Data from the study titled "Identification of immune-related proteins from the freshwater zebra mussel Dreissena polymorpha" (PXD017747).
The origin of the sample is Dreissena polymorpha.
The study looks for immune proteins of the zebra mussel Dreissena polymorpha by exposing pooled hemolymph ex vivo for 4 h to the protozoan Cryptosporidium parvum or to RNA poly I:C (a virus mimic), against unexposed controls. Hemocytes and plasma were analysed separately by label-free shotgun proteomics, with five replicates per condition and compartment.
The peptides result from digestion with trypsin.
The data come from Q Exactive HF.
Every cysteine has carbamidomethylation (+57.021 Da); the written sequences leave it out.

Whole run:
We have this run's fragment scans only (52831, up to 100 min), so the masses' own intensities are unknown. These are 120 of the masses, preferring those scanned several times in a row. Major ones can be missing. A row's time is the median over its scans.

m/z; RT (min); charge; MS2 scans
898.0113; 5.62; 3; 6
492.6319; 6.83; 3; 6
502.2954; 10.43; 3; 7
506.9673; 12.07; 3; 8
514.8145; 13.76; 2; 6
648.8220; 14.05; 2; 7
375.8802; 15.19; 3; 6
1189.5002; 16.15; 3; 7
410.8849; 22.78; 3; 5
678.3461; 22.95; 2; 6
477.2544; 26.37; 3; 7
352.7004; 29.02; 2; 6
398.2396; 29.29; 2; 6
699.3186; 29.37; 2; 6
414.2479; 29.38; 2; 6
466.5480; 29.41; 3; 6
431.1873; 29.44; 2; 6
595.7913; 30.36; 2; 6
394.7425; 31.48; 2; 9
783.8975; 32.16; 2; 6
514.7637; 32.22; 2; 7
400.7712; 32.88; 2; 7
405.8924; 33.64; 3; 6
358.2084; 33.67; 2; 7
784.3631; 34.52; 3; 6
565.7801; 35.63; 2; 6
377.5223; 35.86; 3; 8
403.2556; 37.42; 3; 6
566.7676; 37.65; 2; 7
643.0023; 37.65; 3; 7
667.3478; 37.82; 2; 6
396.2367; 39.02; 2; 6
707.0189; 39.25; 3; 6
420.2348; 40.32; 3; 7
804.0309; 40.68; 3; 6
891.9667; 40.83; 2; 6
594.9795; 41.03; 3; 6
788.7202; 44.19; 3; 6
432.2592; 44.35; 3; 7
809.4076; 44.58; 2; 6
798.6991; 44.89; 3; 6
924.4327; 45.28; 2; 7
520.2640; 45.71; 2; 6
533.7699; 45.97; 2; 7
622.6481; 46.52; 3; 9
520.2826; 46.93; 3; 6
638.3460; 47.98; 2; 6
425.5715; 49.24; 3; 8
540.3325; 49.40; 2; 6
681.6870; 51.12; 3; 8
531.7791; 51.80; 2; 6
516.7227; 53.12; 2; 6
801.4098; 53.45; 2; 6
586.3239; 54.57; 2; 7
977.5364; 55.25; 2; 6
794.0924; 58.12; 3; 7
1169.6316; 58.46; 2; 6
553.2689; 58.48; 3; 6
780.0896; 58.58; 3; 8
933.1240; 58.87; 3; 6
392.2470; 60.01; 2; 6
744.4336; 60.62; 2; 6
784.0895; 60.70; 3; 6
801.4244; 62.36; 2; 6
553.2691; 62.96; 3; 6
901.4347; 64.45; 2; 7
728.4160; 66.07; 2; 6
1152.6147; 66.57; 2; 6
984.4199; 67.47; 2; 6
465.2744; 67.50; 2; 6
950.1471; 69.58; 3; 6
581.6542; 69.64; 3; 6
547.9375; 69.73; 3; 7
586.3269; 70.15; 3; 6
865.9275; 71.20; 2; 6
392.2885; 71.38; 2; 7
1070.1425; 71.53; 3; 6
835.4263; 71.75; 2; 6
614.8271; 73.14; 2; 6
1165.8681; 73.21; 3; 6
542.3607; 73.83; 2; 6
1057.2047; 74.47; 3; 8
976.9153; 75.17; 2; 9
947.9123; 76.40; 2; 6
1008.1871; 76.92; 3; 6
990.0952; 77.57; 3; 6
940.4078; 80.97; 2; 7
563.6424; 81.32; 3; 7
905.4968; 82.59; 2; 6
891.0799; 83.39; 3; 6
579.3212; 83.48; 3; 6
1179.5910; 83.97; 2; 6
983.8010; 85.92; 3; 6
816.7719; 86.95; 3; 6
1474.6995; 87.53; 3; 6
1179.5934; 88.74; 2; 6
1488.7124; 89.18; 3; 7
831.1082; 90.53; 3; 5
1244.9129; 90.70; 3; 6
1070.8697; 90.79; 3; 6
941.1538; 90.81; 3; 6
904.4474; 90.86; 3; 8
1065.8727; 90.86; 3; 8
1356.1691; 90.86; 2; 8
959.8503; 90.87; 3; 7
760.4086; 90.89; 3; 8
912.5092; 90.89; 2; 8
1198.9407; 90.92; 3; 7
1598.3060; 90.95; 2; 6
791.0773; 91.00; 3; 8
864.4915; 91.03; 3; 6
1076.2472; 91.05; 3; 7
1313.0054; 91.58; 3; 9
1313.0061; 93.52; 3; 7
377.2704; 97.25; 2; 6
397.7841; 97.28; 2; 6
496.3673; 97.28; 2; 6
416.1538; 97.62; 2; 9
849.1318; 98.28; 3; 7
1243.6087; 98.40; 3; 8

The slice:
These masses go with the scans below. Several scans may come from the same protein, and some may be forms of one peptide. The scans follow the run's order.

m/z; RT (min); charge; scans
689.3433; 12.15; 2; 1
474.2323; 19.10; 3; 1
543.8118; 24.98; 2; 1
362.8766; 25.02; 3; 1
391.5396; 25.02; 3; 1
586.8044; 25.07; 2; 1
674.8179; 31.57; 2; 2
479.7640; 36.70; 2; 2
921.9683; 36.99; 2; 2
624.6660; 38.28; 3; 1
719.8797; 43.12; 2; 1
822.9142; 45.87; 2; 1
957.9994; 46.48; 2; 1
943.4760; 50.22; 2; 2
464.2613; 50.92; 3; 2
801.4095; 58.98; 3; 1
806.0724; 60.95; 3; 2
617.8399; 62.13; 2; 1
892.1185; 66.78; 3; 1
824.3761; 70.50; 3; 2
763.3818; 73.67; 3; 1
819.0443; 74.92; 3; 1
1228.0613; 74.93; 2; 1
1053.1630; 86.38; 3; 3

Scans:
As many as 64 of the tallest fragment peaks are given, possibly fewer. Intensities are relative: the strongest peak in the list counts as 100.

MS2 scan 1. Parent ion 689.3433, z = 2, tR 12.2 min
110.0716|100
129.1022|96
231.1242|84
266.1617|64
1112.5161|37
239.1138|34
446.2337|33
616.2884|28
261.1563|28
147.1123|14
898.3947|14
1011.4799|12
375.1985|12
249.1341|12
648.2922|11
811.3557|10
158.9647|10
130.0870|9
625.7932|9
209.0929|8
Peptide: KHTLSYSDANNK, 0.99
Source protein: succinate dehydrogenase (DPMN_021450, A0A9D4NM66)
Peak annotations: y1 +K 147.1123, y2 +N 261.1563, y3 +N 375.1985, y4 +A 446.2337, y6 +SD 648.2922, y7 +Y 811.3557, y8 +S 898.3947, y9 +L 1011.4799, y10 +T 1112.5161, b2 +KH 266.1617, b11²⁺ 616.2884, y1-H2O 129.1022, y1-NH3 130.0870, b2-NH3 249.1341, HT internal 239.1138, imm. H 110.0716

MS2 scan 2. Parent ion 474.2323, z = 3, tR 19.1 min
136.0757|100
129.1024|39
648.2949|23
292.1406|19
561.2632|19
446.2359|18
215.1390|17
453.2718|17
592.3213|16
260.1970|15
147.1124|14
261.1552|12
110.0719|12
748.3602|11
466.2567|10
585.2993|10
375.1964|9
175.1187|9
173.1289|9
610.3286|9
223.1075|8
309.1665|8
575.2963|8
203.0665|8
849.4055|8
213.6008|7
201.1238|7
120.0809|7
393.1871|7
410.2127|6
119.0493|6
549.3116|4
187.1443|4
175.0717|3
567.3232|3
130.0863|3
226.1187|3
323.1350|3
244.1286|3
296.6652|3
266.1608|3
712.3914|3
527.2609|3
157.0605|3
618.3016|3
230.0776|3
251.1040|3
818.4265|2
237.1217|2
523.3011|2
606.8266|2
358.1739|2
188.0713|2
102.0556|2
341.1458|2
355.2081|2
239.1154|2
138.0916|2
Compared with scan 1, this peptide measures about 43.00 Da heavier. Shared peaks include that scan's y1, y2, y3, y4 and y6. Shifted by that mass: that scan's b2 to 309.1665.
Peptide: K(+43.01)HTLSYSDANNK, 0.75 / (+43.01)-KHTLSYSDANNK, 0.10
The site of the modification is ambiguous.
Source protein: succinate dehydrogenase (DPMN_021450, A0A9D4NM66)
Peak annotations (first sequence): y1 +K 147.1124, y2 +N 261.1552, y3 +N 375.1964, y4 +A 446.2359, y5 +D 561.2632, y6 +S 648.2949, b2 +K(+43.01)H 309.1665, b3 +T 410.2127, b4 +L 523.3011, b5 +S 610.3286, y1-H2O 129.1024, y1-NH3 130.0863, y2-NH3 244.1286, y3-NH3 358.1739, b2-NH3 292.1406, b3-NH3 393.1871, b5-H2O 592.3213, b5-H2O²⁺ 296.6652, LS-CO internal 173.1289, SD-CO internal 175.0717, TL-CO internal 187.1443, LS internal 201.1238, SD internal 203.0665, TL internal 215.1390, SY-CO internal 223.1075, HT internal 239.1154, SY internal 251.1040, imm. H 110.0719, imm. Y 136.0757

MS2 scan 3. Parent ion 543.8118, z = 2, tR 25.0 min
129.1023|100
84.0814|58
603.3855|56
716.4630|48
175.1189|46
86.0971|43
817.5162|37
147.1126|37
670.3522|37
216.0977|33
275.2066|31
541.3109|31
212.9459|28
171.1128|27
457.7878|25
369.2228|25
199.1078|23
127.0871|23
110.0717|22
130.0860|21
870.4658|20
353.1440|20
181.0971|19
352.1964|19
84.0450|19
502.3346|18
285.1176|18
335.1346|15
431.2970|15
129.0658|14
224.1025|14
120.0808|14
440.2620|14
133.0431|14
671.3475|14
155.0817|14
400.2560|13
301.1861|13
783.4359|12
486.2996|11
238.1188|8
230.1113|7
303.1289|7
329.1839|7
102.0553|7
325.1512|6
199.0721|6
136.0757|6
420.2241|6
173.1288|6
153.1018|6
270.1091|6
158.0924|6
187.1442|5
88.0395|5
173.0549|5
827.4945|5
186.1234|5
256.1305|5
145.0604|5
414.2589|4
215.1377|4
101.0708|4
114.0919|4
Peptide: DGPTLTAGVKK, 0.99
Source protein: succinate dehydrogenase (DPMN_021450, A0A9D4NM66)
Peak annotations: y1 +K 147.1126, y2 +K 275.2066, y4 +GV 431.2970, y5 +A 502.3346, y6 +T 603.3855, y7 +L 716.4630, y8 +T 817.5162, y9²⁺ +P 457.7878, y10²⁺ +G 486.2996, b2 +DG 173.0549, b3 +P 270.1091, y1-H2O 129.1023, y1-NH3 130.0860, y8-H2O²⁺ 400.2560, b4-H2O 353.1440, a1 88.0395, a2 145.0604, TAG internal 230.1113, GPT-H2O internal 238.1188, GPT internal 256.1305, TAGV internal 329.1839, imm. K-NH3 84.0814, imm. L/I 86.0971
Likely interfering peptide: TNSIETAPPR [z=2] - y1 175.1189, b2 216.0977, b3 303.1289, y3 369.2228, y4 440.2620, y5 541.3109, y6 670.3522, y7 783.4359, y8 870.4658

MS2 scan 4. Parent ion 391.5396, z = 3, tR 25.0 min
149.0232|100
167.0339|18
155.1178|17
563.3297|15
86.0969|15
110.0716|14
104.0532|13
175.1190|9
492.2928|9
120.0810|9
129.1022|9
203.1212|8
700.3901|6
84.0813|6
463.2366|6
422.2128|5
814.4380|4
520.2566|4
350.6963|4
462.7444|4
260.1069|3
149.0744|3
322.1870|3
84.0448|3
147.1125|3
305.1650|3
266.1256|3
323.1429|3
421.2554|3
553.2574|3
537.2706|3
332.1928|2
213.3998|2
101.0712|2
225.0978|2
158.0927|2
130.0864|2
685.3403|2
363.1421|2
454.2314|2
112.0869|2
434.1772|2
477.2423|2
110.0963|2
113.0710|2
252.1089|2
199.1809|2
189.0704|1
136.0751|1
Peptide: VMQNHAAVFR, 0.99
Source protein: succinate dehydrogenase (DPMN_021450, A0A9D4NM66)
Peak annotations: y1 +R 175.1190, y2 +F 322.1870, y3 +V 421.2554, y4 +A 492.2928, y5 +A 563.3297, y6 +H 700.3901, y6²⁺ 350.6963, y7 +N 814.4380, y9²⁺ +MQ 537.2706, y1-NH3 158.0927, y8-NH3²⁺ 463.2366, a2 203.1212, imm. Q-NH3 84.0448, imm. Q 101.0712, imm. M 104.0532, imm. H 110.0716, imm. R-NH3 112.0869, imm. F 120.0810

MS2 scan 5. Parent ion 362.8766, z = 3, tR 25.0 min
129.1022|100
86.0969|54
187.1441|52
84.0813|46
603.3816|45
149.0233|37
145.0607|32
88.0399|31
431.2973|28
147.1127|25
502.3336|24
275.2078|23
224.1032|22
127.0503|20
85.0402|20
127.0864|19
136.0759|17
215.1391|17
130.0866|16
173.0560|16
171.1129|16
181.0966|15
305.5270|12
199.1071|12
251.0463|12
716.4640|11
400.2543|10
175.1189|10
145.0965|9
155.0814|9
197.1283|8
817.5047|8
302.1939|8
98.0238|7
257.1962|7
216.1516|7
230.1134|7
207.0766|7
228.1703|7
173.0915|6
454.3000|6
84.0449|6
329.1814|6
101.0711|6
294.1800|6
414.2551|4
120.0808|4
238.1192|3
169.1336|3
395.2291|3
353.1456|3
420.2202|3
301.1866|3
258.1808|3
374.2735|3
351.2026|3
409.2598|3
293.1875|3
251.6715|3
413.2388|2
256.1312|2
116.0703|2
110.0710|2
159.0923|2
Same neutral mass as scan 3, in a different charge state and at about the same time. Shared peaks include scan 3's b2, y1, y2, y4, y5, y6, y7 and y8.
Peptide: DGPTLTAGVKK, 0.99
Source protein: succinate dehydrogenase (DPMN_021450, A0A9D4NM66)
Peak annotations: y1 +K 147.1127, y2 +K 275.2078, y3 +V 374.2735, y4 +G 431.2973, y4²⁺ 216.1516, y5 +A 502.3336, y5²⁺ 251.6715, y6 +T 603.3816, y6²⁺ 302.1939, y7 +L 716.4640, y8 +T 817.5047, y8²⁺ 409.2598, y9³⁺ +P 305.5270, b2 +DG 173.0560, y1-H2O 129.1022, y1-NH3 130.0866, y2-H2O 257.1962, y2-NH3 258.1808, y6-H2O²⁺ 293.1875, y8-H2O²⁺ 400.2543, b4-H2O 353.1456, a1 88.0399, a2 145.0607, TAG internal 230.1134, TAGV internal 329.1814, PTLT internal 413.2388, imm. K-NH3 84.0813, imm. L/I 86.0969

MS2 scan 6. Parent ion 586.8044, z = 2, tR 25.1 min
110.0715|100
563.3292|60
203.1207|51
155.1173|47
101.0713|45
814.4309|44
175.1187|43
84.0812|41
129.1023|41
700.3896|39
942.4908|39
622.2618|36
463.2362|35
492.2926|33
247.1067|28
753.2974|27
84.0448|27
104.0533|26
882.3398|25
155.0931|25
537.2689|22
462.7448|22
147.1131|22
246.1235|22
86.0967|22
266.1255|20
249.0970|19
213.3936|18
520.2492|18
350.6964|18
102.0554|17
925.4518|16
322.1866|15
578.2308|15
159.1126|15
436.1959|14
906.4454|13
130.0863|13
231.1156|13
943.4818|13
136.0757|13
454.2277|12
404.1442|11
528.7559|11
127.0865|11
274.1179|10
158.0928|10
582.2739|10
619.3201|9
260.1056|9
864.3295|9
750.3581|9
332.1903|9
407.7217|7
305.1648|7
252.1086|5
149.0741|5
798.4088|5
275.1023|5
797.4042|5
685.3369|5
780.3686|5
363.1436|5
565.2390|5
Same neutral mass as scan 4, in a different charge state and at about the same time. Recurring here: scan 4's y1, y2, y4, y5, y6, y6²⁺, y7 and y9²⁺.
Peptide: VMQNHAAVFR, 0.99
Source protein: succinate dehydrogenase (DPMN_021450, A0A9D4NM66)
Peak annotations: y1 +R 175.1187, y2 +F 322.1866, y4 +AV 492.2926, y5 +A 563.3292, y6 +H 700.3896, y6²⁺ 350.6964, y7 +N 814.4309, y7²⁺ 407.7217, y8 +Q 942.4908, y9²⁺ +M 537.2689, b2 +VM 231.1156, y1-NH3 158.0928, y7-NH3 797.4042, y8-NH3²⁺ 463.2362, y9-NH3²⁺ 528.7559, a2 203.1207, NH internal 252.1086, MQ internal 260.1056, imm. Q-NH3 84.0448, imm. Q 101.0713, imm. M 104.0533, imm. H 110.0715, y7-NH3 isotope 798.4088

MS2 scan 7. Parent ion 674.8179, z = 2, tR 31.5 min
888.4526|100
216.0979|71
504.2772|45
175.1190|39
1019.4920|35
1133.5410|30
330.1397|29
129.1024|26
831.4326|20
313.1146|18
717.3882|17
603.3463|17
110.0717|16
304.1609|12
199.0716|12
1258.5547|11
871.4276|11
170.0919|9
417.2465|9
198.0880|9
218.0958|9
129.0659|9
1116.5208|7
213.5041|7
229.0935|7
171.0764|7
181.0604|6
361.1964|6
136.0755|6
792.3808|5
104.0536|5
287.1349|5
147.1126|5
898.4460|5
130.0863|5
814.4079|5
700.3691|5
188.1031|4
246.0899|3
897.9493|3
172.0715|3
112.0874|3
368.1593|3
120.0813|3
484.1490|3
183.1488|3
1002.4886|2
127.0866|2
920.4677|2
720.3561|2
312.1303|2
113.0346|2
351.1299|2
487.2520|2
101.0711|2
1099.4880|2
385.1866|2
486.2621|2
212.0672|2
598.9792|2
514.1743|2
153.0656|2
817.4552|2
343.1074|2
Peptide: TNNMGNNVSLER, 0.99
Source protein: Large ribosomal subunit protein eL22 (DPMN_129218, A0A9D4K0B8)
Peak annotations: y1 +R 175.1190, y2 +E 304.1609, y3 +L 417.2465, y4 +S 504.2772, y5 +V 603.3463, y6 +N 717.3882, y7 +N 831.4326, y8 +G 888.4526, y9 +M 1019.4920, y10 +N 1133.5410, b2 +TN 216.0979, b3 +N 330.1397, y2-NH3 287.1349, y4-H2O 486.2621, y4-NH3 487.2520, y6-NH3 700.3691, y7-NH3 814.4079, y8-NH3 871.4276, b2-H2O 198.0880, b2-NH3 199.0716, b3-H2O 312.1303, b3-NH3 313.1146, a2 188.1031, GN internal 172.0715, NM-CO internal 218.0958, NN internal 229.0935, NM internal 246.0899, imm. M 104.0536, imm. R-NH3 112.0874

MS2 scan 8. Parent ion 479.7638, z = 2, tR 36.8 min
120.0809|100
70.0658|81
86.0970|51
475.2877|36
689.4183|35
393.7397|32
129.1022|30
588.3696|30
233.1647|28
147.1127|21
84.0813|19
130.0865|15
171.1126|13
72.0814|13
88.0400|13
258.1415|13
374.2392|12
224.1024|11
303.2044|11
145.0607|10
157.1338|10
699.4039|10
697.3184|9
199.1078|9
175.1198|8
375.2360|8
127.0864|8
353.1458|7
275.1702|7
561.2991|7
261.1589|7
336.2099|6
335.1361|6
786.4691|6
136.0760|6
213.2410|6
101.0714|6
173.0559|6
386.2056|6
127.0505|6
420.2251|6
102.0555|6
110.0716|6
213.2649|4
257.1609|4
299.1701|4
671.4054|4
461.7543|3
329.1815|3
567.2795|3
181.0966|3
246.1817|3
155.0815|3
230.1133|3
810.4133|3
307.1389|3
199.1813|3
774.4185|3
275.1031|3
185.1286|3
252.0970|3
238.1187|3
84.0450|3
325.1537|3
Relative to scan 5, the neutral mass is about 128.09 Da lighter. The peaks in common include scan 5's b2 and y1. Moved by the same mass: that scan's y3 to 246.1817 (y2 here), y4 to 303.2044 (y3 here), y5 to 374.2392 (y4 here), y6 to 475.2877 (y5 here), y7 to 588.3696 (y6 here).
Peptide: DGPTLTAGVK, 0.99
Source protein: succinate dehydrogenase (DPMN_021450, A0A9D4NM66)
Peak annotations: y1 +K 147.1127, y2 +V 246.1817, y3 +G 303.2044, y4 +A 374.2392, y5 +T 475.2877, y6 +L 588.3696, y7 +T 689.4183, y8 +P 786.4691, y8²⁺ 393.7397, b2 +DG 173.0559, y1-H2O 129.1022, y1-NH3 130.0865, y7-H2O 671.4054, y7-H2O²⁺ 336.2099, b3-H2O 252.0970, b4-H2O 353.1458, b6-H2O 567.2795, a1 88.0400, a2 145.0607, GP-CO internal 127.0864, GP internal 155.0815, PT-CO internal 171.1126, PT-H2O internal 181.0966, PT internal 199.1078, TAG internal 230.1133, TAGV internal 329.1815, imm. P 70.0658, imm. V 72.0814, imm. K-NH3 84.0813, imm. L/I 86.0970

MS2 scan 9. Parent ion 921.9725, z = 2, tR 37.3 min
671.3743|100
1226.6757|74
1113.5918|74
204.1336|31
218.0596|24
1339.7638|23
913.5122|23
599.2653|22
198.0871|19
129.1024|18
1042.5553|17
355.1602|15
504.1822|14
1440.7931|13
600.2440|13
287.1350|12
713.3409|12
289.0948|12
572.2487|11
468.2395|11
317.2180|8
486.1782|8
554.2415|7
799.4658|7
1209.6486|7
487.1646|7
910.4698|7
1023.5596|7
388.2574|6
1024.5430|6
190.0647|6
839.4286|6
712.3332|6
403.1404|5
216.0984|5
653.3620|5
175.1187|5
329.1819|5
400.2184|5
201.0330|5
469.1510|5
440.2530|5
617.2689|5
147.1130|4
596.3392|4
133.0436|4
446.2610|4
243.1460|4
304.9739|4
Peptide: GCANTIIAENKPGEAIGK, 0.99
Source protein: succinate dehydrogenase (DPMN_021450, A0A9D4NM66)
Peak annotations: y1 +K 147.1130, y2 +G 204.1336, y3 +I 317.2180, y4 +A 388.2574, y7 +PGE 671.3743, y8 +K 799.4658, y9 +N 913.5122, y10 +E 1042.5553, y11 +A 1113.5918, y12 +I 1226.6757, y13 +I 1339.7638, y14 +T 1440.7931, b2 +GC 218.0596, b3 +A 289.0948, b4 +N 403.1404, b5 +T 504.1822, b6 +I 617.2689, y1-H2O 129.1024, y7-H2O 653.3620, y10-H2O 1024.5430, y12-NH3 1209.6486, b5-H2O 486.1782, b5-NH3 487.1646, b6-H2O 599.2653, b6-NH3 600.2440, b7-H2O 712.3332, b7-NH3 713.3409, a2 190.0647, NT-H2O internal 198.0871, NT internal 216.0984, NK internal 243.1460, ANT internal 287.1350, NTI internal 329.1819, PGEA internal 355.1602, ANTI internal 400.2184, imm. C(cam) 133.0436

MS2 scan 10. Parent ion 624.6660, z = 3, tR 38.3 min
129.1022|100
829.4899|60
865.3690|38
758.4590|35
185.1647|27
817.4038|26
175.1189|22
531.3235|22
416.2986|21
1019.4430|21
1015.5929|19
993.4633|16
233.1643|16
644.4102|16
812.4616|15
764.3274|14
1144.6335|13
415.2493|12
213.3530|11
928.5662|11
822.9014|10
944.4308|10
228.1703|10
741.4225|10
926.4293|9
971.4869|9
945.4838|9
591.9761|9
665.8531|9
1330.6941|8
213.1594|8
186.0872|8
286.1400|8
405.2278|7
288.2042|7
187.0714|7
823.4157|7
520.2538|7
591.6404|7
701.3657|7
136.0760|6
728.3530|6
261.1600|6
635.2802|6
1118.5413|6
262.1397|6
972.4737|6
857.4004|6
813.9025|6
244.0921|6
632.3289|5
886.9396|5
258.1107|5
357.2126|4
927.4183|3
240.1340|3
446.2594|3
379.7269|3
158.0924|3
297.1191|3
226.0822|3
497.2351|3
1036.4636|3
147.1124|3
Peptide: VKENAGEESVANLDKLR, 0.95
Source protein: succinate dehydrogenase (DPMN_021450, A0A9D4NM66)
Peak annotations: y1 +R 175.1189, y2 +L 288.2042, y3 +K 416.2986, y4 +D 531.3235, y5 +L 644.4102, y6 +N 758.4590, y6²⁺ 379.7269, y7 +A 829.4899, y7²⁺ 415.2493, y8 +V 928.5662, y9 +S 1015.5929, y10 +E 1144.6335, y12 +GE 1330.6941, y12²⁺ 665.8531, y13²⁺ +A 701.3657, y15²⁺ +EN 822.9014, y16³⁺ +K 591.6404, b2 +VK 228.1703, b3 +E 357.2126, b7 728.3530, b8 +E 857.4004, b9 +S 944.4308, y1-NH3 158.0924, y6-NH3 741.4225, y7-NH3 812.4616, y15-H2O²⁺ 813.9025, b9-H2O 926.4293, b9-NH3 927.4183, NA internal 186.0872, GE internal 187.0714, EN-H2O internal 226.0822, EN internal 244.0921, AGE internal 258.1107, y16³⁺ isotope 591.9761

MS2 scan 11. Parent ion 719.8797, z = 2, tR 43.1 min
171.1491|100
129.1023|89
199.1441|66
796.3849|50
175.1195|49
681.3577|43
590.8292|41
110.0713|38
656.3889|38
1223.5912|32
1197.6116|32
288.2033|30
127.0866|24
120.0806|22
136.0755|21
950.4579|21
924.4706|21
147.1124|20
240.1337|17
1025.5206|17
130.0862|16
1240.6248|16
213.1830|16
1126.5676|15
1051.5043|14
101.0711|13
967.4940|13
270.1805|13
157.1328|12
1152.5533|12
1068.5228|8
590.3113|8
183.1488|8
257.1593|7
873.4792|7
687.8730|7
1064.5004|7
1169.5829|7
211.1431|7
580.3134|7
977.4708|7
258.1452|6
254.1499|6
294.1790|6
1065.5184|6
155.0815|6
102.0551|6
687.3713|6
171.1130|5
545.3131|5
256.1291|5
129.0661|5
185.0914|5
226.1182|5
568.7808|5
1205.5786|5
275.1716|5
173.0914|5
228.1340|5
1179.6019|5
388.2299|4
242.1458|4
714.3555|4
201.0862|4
Peptide: VVATTK(+43.01)DTYELR, 0.90
Source protein: Large ribosomal subunit protein eL22 (DPMN_129218, A0A9D4K0B8)
Peak annotations: y1 +R 175.1195, y2 +L 288.2033, y4 +YE 580.3134, y5 +T 681.3577, y6 +D 796.3849, y7 +K(+43.01) 967.4940, y8 +T 1068.5228, y9 +T 1169.5829, y10 +A 1240.6248, b2 +VV 199.1441, b3 +A 270.1805, y7-NH3 950.4579, y8-NH3 1051.5043, y9-NH3 1152.5533, y10-NH3 1223.5912, a2 171.1491, AT-H2O internal 155.0815, VA internal 171.1130, AT internal 173.0914, imm. E 102.0551, imm. Y 136.0755

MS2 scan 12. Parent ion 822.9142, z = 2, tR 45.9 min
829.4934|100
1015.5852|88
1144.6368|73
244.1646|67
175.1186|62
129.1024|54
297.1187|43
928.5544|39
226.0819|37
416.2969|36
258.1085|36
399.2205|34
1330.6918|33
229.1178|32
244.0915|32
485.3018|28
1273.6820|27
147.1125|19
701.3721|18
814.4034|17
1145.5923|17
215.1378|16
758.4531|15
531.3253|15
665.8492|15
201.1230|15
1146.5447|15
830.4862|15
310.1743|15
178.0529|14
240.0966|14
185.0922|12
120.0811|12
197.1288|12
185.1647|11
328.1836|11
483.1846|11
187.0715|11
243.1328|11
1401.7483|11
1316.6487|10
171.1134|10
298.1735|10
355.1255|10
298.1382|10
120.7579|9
Compared with scan 10, this peptide measures about 227.16 Da lighter. The peaks in common include scan 10's y6, y7, y8, y9, y10, y12, y12²⁺ and y13²⁺.
Peptide: ENAGEESVANLDKLR, 0.99
Source protein: succinate dehydrogenase (DPMN_021450, A0A9D4NM66)
Peak annotations: y1 +R 175.1186, y3 +KL 416.2969, y4 +D 531.3253, y6 +NL 758.4531, y7 +A 829.4934, y8 +V 928.5544, y9 +S 1015.5852, y10 +E 1144.6368, y11 +E 1273.6820, y12 +G 1330.6918, y12²⁺ 665.8492, y13 +A 1401.7483, y13²⁺ 701.3721, b2 +EN 244.0915, b2-H2O 226.0819, b3-H2O 297.1187, b4-NH3 355.1255, b5-H2O 483.1846, prec-NH3²⁺ 814.4034, VA internal 171.1134, GE internal 187.0715, LD-CO internal 201.1230, LD internal 229.1178, AGE-H2O internal 240.0966, AGE internal 258.1085

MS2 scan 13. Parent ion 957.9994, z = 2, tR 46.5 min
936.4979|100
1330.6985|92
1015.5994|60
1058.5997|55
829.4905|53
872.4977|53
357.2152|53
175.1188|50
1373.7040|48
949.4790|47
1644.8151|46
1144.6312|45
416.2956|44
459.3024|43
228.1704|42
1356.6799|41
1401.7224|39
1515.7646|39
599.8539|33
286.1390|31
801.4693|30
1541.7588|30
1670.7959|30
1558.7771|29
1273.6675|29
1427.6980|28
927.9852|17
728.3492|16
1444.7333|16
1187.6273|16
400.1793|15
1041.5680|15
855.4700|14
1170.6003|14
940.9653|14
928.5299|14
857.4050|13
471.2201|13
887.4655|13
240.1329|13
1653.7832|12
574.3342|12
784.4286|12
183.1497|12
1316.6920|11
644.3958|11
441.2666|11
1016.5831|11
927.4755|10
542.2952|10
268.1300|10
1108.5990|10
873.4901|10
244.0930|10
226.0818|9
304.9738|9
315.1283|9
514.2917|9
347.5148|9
Compared with scan 10, the neutral mass is about 43.01 Da heavier. The peaks in common include scan 10's b2, b3, b7, b8 and y1. Moved by the same mass: scan 10's y3 to 459.3024, y4 to 574.3342, y6 to 801.4693, y7 to 872.4977, y9 to 1058.5997.
Peptide: VKENAGEESVANLDK(+43.01)LR, 0.80
Source protein: succinate dehydrogenase (DPMN_021450, A0A9D4NM66), if the peptide is right
Peak annotations: y1 +R 175.1188, y3 +K(+43.01)L 459.3024, y4 +D 574.3342, y6 +NL 801.4693, y7 +A 872.4977, y9 +SV 1058.5997, y10 +E 1187.6273, y11 +E 1316.6920, y12 +G 1373.7040, y13 +A 1444.7333, y14 +N 1558.7771, b2 +VK 228.1704, b3 +E 357.2152, b5 +NA 542.2952, b7 +GE 728.3492, b8 +E 857.4050, y6-NH3 784.4286, y7-NH3 855.4700, y9-NH3 1041.5680, y10-NH3 1170.6003, y12-NH3 1356.6799, y13-NH3 1427.6980, y14-NH3 1541.7588, y15-NH3 1670.7959, prec-NH3²⁺ 949.4790, EN-H2O internal 226.0818, EN internal 244.0930, ENA internal 315.1283

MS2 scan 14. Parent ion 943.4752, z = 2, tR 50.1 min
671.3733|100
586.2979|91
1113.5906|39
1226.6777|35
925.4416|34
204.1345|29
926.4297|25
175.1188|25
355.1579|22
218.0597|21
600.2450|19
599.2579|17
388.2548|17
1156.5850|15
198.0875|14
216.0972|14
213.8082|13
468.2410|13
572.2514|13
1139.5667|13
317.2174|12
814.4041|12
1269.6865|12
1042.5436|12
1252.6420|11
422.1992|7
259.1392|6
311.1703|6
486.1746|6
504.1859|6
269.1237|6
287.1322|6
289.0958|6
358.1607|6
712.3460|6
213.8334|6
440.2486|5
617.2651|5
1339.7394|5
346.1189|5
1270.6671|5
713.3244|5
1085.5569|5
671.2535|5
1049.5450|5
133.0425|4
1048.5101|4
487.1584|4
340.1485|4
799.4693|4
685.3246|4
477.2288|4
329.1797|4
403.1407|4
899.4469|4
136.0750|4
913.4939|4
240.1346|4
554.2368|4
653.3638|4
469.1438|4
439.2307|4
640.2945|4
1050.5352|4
Peptide: unknown

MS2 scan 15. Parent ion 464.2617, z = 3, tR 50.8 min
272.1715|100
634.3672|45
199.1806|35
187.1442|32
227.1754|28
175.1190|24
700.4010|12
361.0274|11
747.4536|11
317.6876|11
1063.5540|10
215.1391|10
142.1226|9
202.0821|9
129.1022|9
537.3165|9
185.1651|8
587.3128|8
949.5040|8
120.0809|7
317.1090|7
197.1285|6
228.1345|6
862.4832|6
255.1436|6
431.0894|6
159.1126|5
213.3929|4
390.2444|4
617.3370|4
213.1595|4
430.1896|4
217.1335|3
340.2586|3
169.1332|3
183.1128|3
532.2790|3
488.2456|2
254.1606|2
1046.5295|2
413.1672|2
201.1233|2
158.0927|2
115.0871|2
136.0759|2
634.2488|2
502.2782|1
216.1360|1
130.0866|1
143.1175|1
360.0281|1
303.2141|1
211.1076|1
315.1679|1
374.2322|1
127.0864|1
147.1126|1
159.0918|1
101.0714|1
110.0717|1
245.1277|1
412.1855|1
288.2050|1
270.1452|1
Peptide: ITLNSDIPFSKR, 0.99
Source protein: Large ribosomal subunit protein eL22 (DPMN_129218, A0A9D4K0B8)
Peak annotations: y1 +R 175.1190, y2 +K 303.2141, y3 +S 390.2444, y4 +F 537.3165, y5 +P 634.3672, y5²⁺ 317.6876, y6 +I 747.4536, y6²⁺ 374.2322, y7 +D 862.4832, y8 +S 949.5040, y9 +N 1063.5540, y9²⁺ 532.2790, b2 +IT 215.1391, y1-NH3 158.0927, y5-NH3 617.3370, y9-NH3 1046.5295, b2-H2O 197.1285, a2 187.1442, LNS internal 315.1679, NSD internal 317.1090, imm. F 120.0809

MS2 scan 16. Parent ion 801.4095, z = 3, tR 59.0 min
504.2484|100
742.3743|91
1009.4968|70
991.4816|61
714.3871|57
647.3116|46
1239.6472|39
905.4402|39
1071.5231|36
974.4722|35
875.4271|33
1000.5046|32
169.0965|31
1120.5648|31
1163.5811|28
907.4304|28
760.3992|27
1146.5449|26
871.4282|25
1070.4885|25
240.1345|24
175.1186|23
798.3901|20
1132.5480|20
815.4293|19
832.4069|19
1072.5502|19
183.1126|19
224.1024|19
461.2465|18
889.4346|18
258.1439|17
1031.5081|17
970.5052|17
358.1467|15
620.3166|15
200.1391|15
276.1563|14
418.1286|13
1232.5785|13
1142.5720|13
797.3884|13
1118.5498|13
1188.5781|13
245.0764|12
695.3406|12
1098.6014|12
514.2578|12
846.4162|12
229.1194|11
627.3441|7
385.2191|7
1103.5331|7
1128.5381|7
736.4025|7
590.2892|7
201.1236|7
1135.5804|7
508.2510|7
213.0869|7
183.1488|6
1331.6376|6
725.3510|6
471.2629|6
Peptide: RLDEIDYSK(+43.01)PAAGQTPLPMEK, 0.90
Source protein: succinate dehydrogenase (DPMN_021450, A0A9D4NM66)
Peak annotations: y2 +EK 276.1563, y4 +PM 504.2484, y6 +PL 714.3871, y7 +T 815.4293, y9 +GQ 1000.5046, y11 +AA 1142.5720, y12 +P 1239.6472, y12²⁺ 620.3166, y18²⁺ 1009.4968, b3 +RLD 385.2191, b4 +E 514.2578, b5 +I 627.3441, b6 +D 742.3743, b7 +Y 905.4402, b9 +SK(+43.01) 1163.5811, b11 +PA 1331.6376, b20²⁺ 1128.5381, y2-H2O 258.1439, b6-NH3 725.3510, b8-H2O 974.4722, b9-NH3 1146.5449, PA internal 169.0965, LD-CO internal 201.1236, LD internal 229.1194, PAA internal 240.1345, DE internal 245.0764

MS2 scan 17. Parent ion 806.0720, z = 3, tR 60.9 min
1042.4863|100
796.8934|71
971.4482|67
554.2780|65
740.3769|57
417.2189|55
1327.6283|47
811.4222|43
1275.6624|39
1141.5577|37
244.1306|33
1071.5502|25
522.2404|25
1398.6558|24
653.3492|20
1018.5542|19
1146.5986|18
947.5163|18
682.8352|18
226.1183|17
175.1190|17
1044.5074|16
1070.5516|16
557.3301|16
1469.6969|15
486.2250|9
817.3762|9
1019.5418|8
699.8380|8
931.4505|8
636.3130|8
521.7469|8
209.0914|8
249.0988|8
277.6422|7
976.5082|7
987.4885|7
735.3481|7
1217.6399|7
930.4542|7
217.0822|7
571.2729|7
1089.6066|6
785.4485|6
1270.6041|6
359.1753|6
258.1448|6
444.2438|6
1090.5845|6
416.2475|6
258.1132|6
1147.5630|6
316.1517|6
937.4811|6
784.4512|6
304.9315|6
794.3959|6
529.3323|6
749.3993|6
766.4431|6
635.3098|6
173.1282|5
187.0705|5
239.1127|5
Peptide: KDTVIGGLYAAGEVACASVHGANR, 0.99
Source protein: succinate dehydrogenase (DPMN_021450, A0A9D4NM66)
Peak annotations: y1 +R 175.1190, y4 +GAN 417.2189, y5 +H 554.2780, y5²⁺ 277.6422, y6 +V 653.3492, y7 +S 740.3769, y8 +A 811.4222, y9 +C 971.4482, y9²⁺ 486.2250, y10 +A 1042.4863, y10²⁺ 521.7469, y11 +V 1141.5577, y11²⁺ 571.2729, y12 +E 1270.6041, y13 +G 1327.6283, y14 +A 1398.6558, y14²⁺ 699.8380, y15 +A 1469.6969, y15²⁺ 735.3481, y19²⁺ 930.4542, b2 +KD 244.1306, b4 +TV 444.2438, b5 +I 557.3301, b8 +GGL 784.4512, b9 +Y 947.5163, b10 +A 1018.5542, b11 +A 1089.6066, b12 +G 1146.5986, b13 +E 1275.6624, y6-NH3 636.3130, y8-NH3 794.3959, b2-H2O 226.1183, b8-H2O 766.4431, a4 416.2475, a5 529.3323, GE internal 187.0705, DT internal 217.0822, ASV internal 258.1448, DTV internal 316.1517

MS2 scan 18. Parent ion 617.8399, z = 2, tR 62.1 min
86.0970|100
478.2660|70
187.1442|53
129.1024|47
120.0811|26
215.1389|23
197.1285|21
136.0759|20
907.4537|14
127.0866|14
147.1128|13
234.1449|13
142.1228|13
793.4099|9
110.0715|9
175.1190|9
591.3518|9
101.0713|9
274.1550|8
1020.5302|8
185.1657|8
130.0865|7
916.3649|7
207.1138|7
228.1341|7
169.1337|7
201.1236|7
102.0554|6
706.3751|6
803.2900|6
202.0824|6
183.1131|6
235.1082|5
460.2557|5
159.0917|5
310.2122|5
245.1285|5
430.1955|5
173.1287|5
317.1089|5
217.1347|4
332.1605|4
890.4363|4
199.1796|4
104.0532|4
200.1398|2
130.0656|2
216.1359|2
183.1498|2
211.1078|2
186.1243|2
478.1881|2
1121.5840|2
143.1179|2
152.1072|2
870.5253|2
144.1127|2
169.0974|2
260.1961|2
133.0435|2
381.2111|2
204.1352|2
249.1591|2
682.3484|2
Relative to scan 15, this peptide measures about 156.10 Da lighter. Recurring here: that scan's b2. Moved by the same mass: scan 15's y2 to 147.1128 (y1 here), y3 to 234.1449 (y2 here), y4 to 381.2111 (y3 here), y5 to 478.2660 (y4 here), y6 to 591.3518 (y5 here).
Peptide: ITLNSDIPFSK, 0.99
Source protein: Large ribosomal subunit protein eL22 (DPMN_129218, A0A9D4K0B8)
Peak annotations: y1 +K 147.1128, y2 +S 234.1449, y3 +F 381.2111, y4 +P 478.2660, y5 +I 591.3518, y6 +D 706.3751, y7 +S 793.4099, y8 +N 907.4537, y9 +L 1020.5302, y10 +T 1121.5840, b2 +IT 215.1389, y1-H2O 129.1024, y1-NH3 130.0865, y2-H2O 216.1359, y4-H2O 460.2557, b2-H2O 197.1285, b3-H2O 310.2122, a2 187.1442, LN-CO internal 200.1398, NS internal 202.0824, FS-CO internal 207.1138, PF-CO internal 217.1347, LN internal 228.1341, FS internal 235.1082, PF internal 245.1285, NSD internal 317.1089, PFS internal 332.1605, LNSD internal 430.1955, imm. L/I 86.0970, imm. F 120.0811

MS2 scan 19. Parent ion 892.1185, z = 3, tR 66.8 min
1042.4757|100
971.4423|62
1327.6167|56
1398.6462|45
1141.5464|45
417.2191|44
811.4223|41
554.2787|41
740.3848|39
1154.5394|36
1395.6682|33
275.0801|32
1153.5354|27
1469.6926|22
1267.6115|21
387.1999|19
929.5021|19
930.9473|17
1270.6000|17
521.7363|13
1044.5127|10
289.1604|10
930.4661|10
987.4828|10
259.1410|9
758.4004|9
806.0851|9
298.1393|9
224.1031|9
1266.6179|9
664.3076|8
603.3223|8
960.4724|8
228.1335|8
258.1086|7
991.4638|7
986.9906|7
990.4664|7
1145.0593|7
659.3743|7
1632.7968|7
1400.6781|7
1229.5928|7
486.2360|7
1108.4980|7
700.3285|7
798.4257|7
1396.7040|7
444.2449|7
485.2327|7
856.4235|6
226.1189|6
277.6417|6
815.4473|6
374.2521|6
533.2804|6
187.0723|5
Compared with scan 17, the neutral mass is about 258.14 Da heavier. Shared peaks include scan 17's y9²⁺, y10, y10²⁺, y11, y12, y13, y14 and y15.
Peptide: SK(+43.01)KDTVIGGLYAAGEVACASVHGANR, 0.70 / SKK(+43.01)DTVIGGLYAAGEVACASVHGANR, 0.15
The site of the modification is ambiguous.
Source protein: succinate dehydrogenase (DPMN_021450, A0A9D4NM66)
Peak annotations (first sequence): y2 +NR 289.1604, y4 +GA 417.2191, y5 +H 554.2787, y5²⁺ 277.6417, y7 +SV 740.3848, y8 +A 811.4223, y9 +C 971.4423, y9²⁺ 486.2360, y10 +A 1042.4757, y10²⁺ 521.7363, y11 +V 1141.5464, y12 +E 1270.6000, y13 +G 1327.6167, y13²⁺ 664.3076, y14 +A 1398.6462, y15 +A 1469.6926, y20²⁺ 986.9906, b2 +SK(+43.01) 259.1410, b7 815.4473, b9 +GG 929.5021, b11²⁺ +LY 603.3223, b4-NH3 485.2327, b7-NH3 798.4257, b15-H2O²⁺ 758.4004, GE internal 187.0723, IGG internal 228.1335, AGE internal 258.1086, KDTV internal 444.2449

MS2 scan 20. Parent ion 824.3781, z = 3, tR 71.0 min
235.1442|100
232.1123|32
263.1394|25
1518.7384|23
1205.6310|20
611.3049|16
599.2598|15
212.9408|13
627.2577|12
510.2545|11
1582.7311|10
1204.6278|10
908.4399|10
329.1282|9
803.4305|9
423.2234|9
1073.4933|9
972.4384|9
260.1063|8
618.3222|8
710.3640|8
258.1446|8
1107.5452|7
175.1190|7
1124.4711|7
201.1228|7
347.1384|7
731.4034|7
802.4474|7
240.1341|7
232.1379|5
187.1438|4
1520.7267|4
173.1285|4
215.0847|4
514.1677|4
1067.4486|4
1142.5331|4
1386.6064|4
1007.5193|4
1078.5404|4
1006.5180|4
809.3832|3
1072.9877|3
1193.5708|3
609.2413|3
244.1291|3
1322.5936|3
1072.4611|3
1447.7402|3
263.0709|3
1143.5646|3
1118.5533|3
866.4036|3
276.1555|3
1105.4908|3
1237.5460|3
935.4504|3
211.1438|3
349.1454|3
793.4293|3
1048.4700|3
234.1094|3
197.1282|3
Peptide: YVLDCTHPVEDGIM(+15.99)DVTSFEK, 0.99
Source protein: Large ribosomal subunit protein eL22 (DPMN_129218, A0A9D4K0B8)
Peak annotations: y2 +EK 276.1555, y3 +F 423.2234, y4 +S 510.2545, y5 +T 611.3049, y6 +V 710.3640, y8 +M(+15.99)D 972.4384, y10 +GI 1142.5331, y14 1582.7311, y18²⁺ 1048.4700, b2 +YV 263.1394, b12 1386.6064, y2-H2O 258.1446, y8-CH4SO 908.4399, y10-CH4SO 1078.5404, y11-CH4SO 1193.5708, y14-CH4SO 1518.7384, a2 235.1442, DCTH internal 514.1677
Likely interfering peptide: CVSIFTDKANQPTGFALGSIEGR [z=3] - y1 175.1190, b2 260.1063, b3 347.1384, y6 618.3222, y7 731.4034, y8 802.4474, y12 1204.6278

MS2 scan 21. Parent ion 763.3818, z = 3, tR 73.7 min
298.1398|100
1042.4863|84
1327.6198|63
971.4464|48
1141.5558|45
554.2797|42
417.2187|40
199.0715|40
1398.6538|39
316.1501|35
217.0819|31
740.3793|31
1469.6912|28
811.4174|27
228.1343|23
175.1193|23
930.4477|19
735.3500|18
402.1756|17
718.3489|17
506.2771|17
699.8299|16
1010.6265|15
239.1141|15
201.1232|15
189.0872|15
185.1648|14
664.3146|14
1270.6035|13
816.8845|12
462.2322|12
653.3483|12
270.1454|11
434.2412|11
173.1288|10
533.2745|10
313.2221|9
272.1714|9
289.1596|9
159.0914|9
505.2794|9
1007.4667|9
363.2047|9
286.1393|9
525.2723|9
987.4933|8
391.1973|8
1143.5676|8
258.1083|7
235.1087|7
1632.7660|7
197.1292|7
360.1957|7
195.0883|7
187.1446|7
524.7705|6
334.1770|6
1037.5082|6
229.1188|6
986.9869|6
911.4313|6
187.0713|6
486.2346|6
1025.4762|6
Relative to scan 17, this peptide measures about 128.07 Da lighter. The peaks in common include scan 17's y11, y12, y13, y14, y14²⁺, y15, y15²⁺ and y19²⁺.
Peptide: DTVIGGLYAAGEVACASVHGANR, 0.90
Source protein: succinate dehydrogenase (DPMN_021450, A0A9D4NM66)
Peak annotations: y1 +R 175.1193, y2 +N 289.1596, y3 +A 360.1957, y4 +G 417.2187, y5 +H 554.2797, y6 +V 653.3483, y7 +S 740.3793, y8 +A 811.4174, y9 +C 971.4464, y10 +A 1042.4863, y11 +V 1141.5558, y12 +E 1270.6035, y13 +G 1327.6198, y13²⁺ 664.3146, y14 +A 1398.6538, y14²⁺ 699.8299, y15 +A 1469.6912, y15²⁺ 735.3500, y16 +Y 1632.7660, y16²⁺ 816.8845, y19²⁺ +GGL 930.4477, y20²⁺ +I 986.9869, b2 +DT 217.0819, b3 +V 316.1501, b2-H2O 199.0715, b3-H2O 298.1398, b6-H2O 525.2723, a2 189.0872, TV-CO internal 173.1288, GE internal 187.0713, HG internal 195.0883, TV internal 201.1232, IGG internal 228.1343, EV internal 229.1188, YA internal 235.1087, AGE internal 258.1083, GEV internal 286.1393, GLY internal 334.1770, GGLY internal 391.1973, y20²⁺ isotope 987.4933

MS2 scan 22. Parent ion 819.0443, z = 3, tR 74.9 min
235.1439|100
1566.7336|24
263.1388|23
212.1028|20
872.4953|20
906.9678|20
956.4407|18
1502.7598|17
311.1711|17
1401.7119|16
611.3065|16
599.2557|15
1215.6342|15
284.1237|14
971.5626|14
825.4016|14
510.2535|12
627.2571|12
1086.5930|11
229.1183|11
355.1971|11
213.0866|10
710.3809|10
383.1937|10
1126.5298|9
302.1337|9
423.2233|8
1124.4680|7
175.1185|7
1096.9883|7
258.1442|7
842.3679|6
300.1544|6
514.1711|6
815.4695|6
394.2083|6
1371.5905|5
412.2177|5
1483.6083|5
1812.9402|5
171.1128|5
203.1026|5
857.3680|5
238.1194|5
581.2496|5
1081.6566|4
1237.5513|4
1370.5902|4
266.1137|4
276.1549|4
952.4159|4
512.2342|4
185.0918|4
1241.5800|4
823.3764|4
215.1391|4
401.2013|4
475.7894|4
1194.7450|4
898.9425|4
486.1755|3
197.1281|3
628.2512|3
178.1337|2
Against scan 20, the neutral mass is about 16.00 Da lighter. The peaks in common include scan 20's b2, y2, y3, y4, y5 and y6. Shifted by that mass: that scan's y8 to 956.4407, y10 to 1126.5298, y14 to 1566.7336.
Peptide: YVLDCTHPVEDGIMDVTSFEK, 0.99
Source protein: Large ribosomal subunit protein eL22 (DPMN_129218, A0A9D4K0B8)
Peak annotations: y2 +EK 276.1549, y3 +F 423.2233, y4 +S 510.2535, y5 +T 611.3065, y6 +V 710.3809, y7 +D 825.4016, y8 +M 956.4407, y10 +GI 1126.5298, y11 +D 1241.5800, y12 +E 1370.5902, y14 +PV 1566.7336, y19²⁺ 1096.9883, b2 +YV 263.1388, y2-H2O 258.1442, a2 235.1439, DCTH internal 514.1711, y12 isotope 1371.5905

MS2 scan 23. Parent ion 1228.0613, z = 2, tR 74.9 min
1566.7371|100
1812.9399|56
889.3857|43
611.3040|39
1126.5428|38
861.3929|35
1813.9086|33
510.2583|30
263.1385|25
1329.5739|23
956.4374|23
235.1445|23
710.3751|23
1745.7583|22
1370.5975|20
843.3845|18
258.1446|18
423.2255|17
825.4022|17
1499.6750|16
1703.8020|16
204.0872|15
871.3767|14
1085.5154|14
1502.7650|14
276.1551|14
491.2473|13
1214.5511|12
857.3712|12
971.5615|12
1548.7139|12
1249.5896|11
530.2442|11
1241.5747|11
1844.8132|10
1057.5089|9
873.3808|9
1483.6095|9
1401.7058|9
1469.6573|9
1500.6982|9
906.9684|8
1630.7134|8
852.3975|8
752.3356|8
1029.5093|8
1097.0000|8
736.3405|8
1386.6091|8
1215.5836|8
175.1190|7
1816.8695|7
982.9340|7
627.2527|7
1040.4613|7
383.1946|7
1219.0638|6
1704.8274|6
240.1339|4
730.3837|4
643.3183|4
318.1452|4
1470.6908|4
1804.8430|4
Same neutral mass as scan 22, in a different charge state and at about the same time. Shared peaks include scan 22's y6, y7, y8, y10, y11, y12, y14 and y19²⁺.
Peptide: YVLDCTHPVEDGIMDVTSFEK, 0.99
Source protein: Large ribosomal subunit protein eL22 (DPMN_129218, A0A9D4K0B8)
Peak annotations: y2 +EK 276.1551, y3 +F 423.2255, y4 +S 510.2583, y5 +T 611.3040, y6 +V 710.3751, y7 +D 825.4022, y8 +M 956.4374, y10 +GI 1126.5428, y11 +D 1241.5747, y12 +E 1370.5975, y13 +V 1469.6573, y14 +P 1566.7371, y15 +H 1703.8020, y15²⁺ 852.3975, y16 +T 1804.8430, y17²⁺ +C 982.9340, y18²⁺ +D 1040.4613, y19²⁺ +L 1097.0000, b2 +YV 263.1385, b4 +LD 491.2473, b6 +CT 752.3356, b7 +H 889.3857, b9 +PV 1085.5154, b10 +E 1214.5511, b11 +D 1329.5739, b12 +G 1386.6091, b13 +I 1499.6750, b14 +M 1630.7134, b15 +D 1745.7583, b15²⁺ 873.3808, b16 +V 1844.8132, y2-H2O 258.1446, y14-H2O 1548.7139, y15-H2O²⁺ 843.3845, b7-H2O 871.3767, a2 235.1445, a7 861.3929, a9 1057.5089, prec-H2O²⁺ 1219.0638

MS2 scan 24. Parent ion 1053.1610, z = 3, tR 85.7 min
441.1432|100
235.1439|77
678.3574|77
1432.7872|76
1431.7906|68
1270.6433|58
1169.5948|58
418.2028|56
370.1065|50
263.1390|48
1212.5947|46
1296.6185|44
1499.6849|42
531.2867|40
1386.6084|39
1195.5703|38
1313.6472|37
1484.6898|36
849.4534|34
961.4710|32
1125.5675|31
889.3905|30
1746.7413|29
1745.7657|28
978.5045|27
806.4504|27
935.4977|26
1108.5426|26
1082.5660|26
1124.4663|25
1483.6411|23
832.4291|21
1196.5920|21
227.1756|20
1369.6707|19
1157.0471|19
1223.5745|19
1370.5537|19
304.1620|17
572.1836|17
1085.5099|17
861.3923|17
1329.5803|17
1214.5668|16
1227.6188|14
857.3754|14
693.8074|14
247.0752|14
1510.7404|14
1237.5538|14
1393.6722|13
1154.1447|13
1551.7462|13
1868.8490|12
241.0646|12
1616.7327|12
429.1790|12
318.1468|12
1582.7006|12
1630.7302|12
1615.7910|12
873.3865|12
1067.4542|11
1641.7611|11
Compared with scan 22, the neutral mass is about 702.35 Da heavier. The peaks in common include scan 22's b2. Shifted by that mass: that scan's y2 to 978.5045 (y7 here), y3 to 1125.5675 (y8 here), y4 to 1212.5947 (y9 here), y5 to 1313.6472 (y10 here).
Peptide: YVLDCTHPVEDGIMDVTSFEK(+43.01)FLNER, 0.90
Source protein: Large ribosomal subunit protein eL22 (DPMN_129218, A0A9D4K0B8)
Peak annotations: y2 +ER 304.1620, y3 +N 418.2028, y4 +L 531.2867, y5 +F 678.3574, y6 +K(+43.01) 849.4534, y7 +E 978.5045, y8 +F 1125.5675, y9 +S 1212.5947, y10 +T 1313.6472, b2 +YV 263.1390, b7 889.3905, b9 +PV 1085.5099, b10 +E 1214.5668, b11 +D 1329.5803, b12 +G 1386.6084, b12²⁺ 693.8074, b13 +I 1499.6849, b14 +M 1630.7302, b15 +D 1745.7657, b15²⁺ 873.3865, y6-NH3 832.4291, y7-NH3 961.4710, y8-NH3 1108.5426, y9-NH3 1195.5703, y10-NH3 1296.6185, y12-NH3 1510.7404, y13-NH3 1641.7611, a2 235.1439, a7 861.3923, MD internal 247.0752

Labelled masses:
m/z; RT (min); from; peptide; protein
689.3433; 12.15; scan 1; KHTLSYSDANNK; succinate dehydrogenase (A0A9D4NM66)
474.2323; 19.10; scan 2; K(+43.01)HTLSYSDANNK (site uncertain); succinate dehydrogenase (A0A9D4NM66)
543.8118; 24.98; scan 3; DGPTLTAGVKK; succinate dehydrogenase (A0A9D4NM66)
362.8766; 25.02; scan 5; DGPTLTAGVKK; succinate dehydrogenase (A0A9D4NM66)
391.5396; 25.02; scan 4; VMQNHAAVFR; succinate dehydrogenase (A0A9D4NM66)
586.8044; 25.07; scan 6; VMQNHAAVFR; succinate dehydrogenase (A0A9D4NM66)
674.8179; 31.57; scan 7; TNNMGNNVSLER; Large ribosomal subunit protein eL22 (A0A9D4K0B8)
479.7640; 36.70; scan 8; DGPTLTAGVK; succinate dehydrogenase (A0A9D4NM66)
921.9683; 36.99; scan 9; GCANTIIAENKPGEAIGK; succinate dehydrogenase (A0A9D4NM66)
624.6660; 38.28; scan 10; VKENAGEESVANLDKLR; succinate dehydrogenase (A0A9D4NM66)
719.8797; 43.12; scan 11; VVATTK(+43.01)DTYELR; Large ribosomal subunit protein eL22 (A0A9D4K0B8)
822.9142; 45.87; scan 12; ENAGEESVANLDKLR; succinate dehydrogenase (A0A9D4NM66)
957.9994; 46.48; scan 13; VKENAGEESVANLDK(+43.01)LR (uncertain); succinate dehydrogenase (A0A9D4NM66), if the peptide is right
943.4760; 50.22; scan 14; unlabelled; -
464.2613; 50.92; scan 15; ITLNSDIPFSKR; Large ribosomal subunit protein eL22 (A0A9D4K0B8)
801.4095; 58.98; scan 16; RLDEIDYSK(+43.01)PAAGQTPLPMEK; succinate dehydrogenase (A0A9D4NM66)
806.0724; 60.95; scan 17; KDTVIGGLYAAGEVACASVHGANR; succinate dehydrogenase (A0A9D4NM66)
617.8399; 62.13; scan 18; ITLNSDIPFSK; Large ribosomal subunit protein eL22 (A0A9D4K0B8)
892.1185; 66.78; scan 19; SK(+43.01)KDTVIGGLYAAGEVACASVHGANR (site uncertain); succinate dehydrogenase (A0A9D4NM66)
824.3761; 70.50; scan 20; YVLDCTHPVEDGIM(+15.99)DVTSFEK; Large ribosomal subunit protein eL22 (A0A9D4K0B8)
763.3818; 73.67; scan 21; DTVIGGLYAAGEVACASVHGANR; succinate dehydrogenase (A0A9D4NM66)
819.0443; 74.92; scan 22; YVLDCTHPVEDGIMDVTSFEK; Large ribosomal subunit protein eL22 (A0A9D4K0B8)
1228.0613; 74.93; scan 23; YVLDCTHPVEDGIMDVTSFEK; Large ribosomal subunit protein eL22 (A0A9D4K0B8)
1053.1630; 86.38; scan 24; YVLDCTHPVEDGIMDVTSFEK(+43.01)FLNER; Large ribosomal subunit protein eL22 (A0A9D4K0B8)

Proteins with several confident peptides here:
- Scans 1, 2, 3, 4, 5, 6, 8, 9, 10, 12, 16, 17, 19 and 21: 11 peptides of succinate dehydrogenase (DPMN_021450, A0A9D4NM66). These scans cover residues 19-44, 59-93, 111-131, 193-213 and 217-228 of its 256 residues. Scan 13 may belong here too.
- Scans 7, 11, 15, 18, 20, 22, 23 and 24: 6 peptides of Large ribosomal subunit protein eL22 (DPMN_129218, A0A9D4K0B8). These scans cover residues 28-53, 60-71, 76-87 and 108-119 of its 135 residues.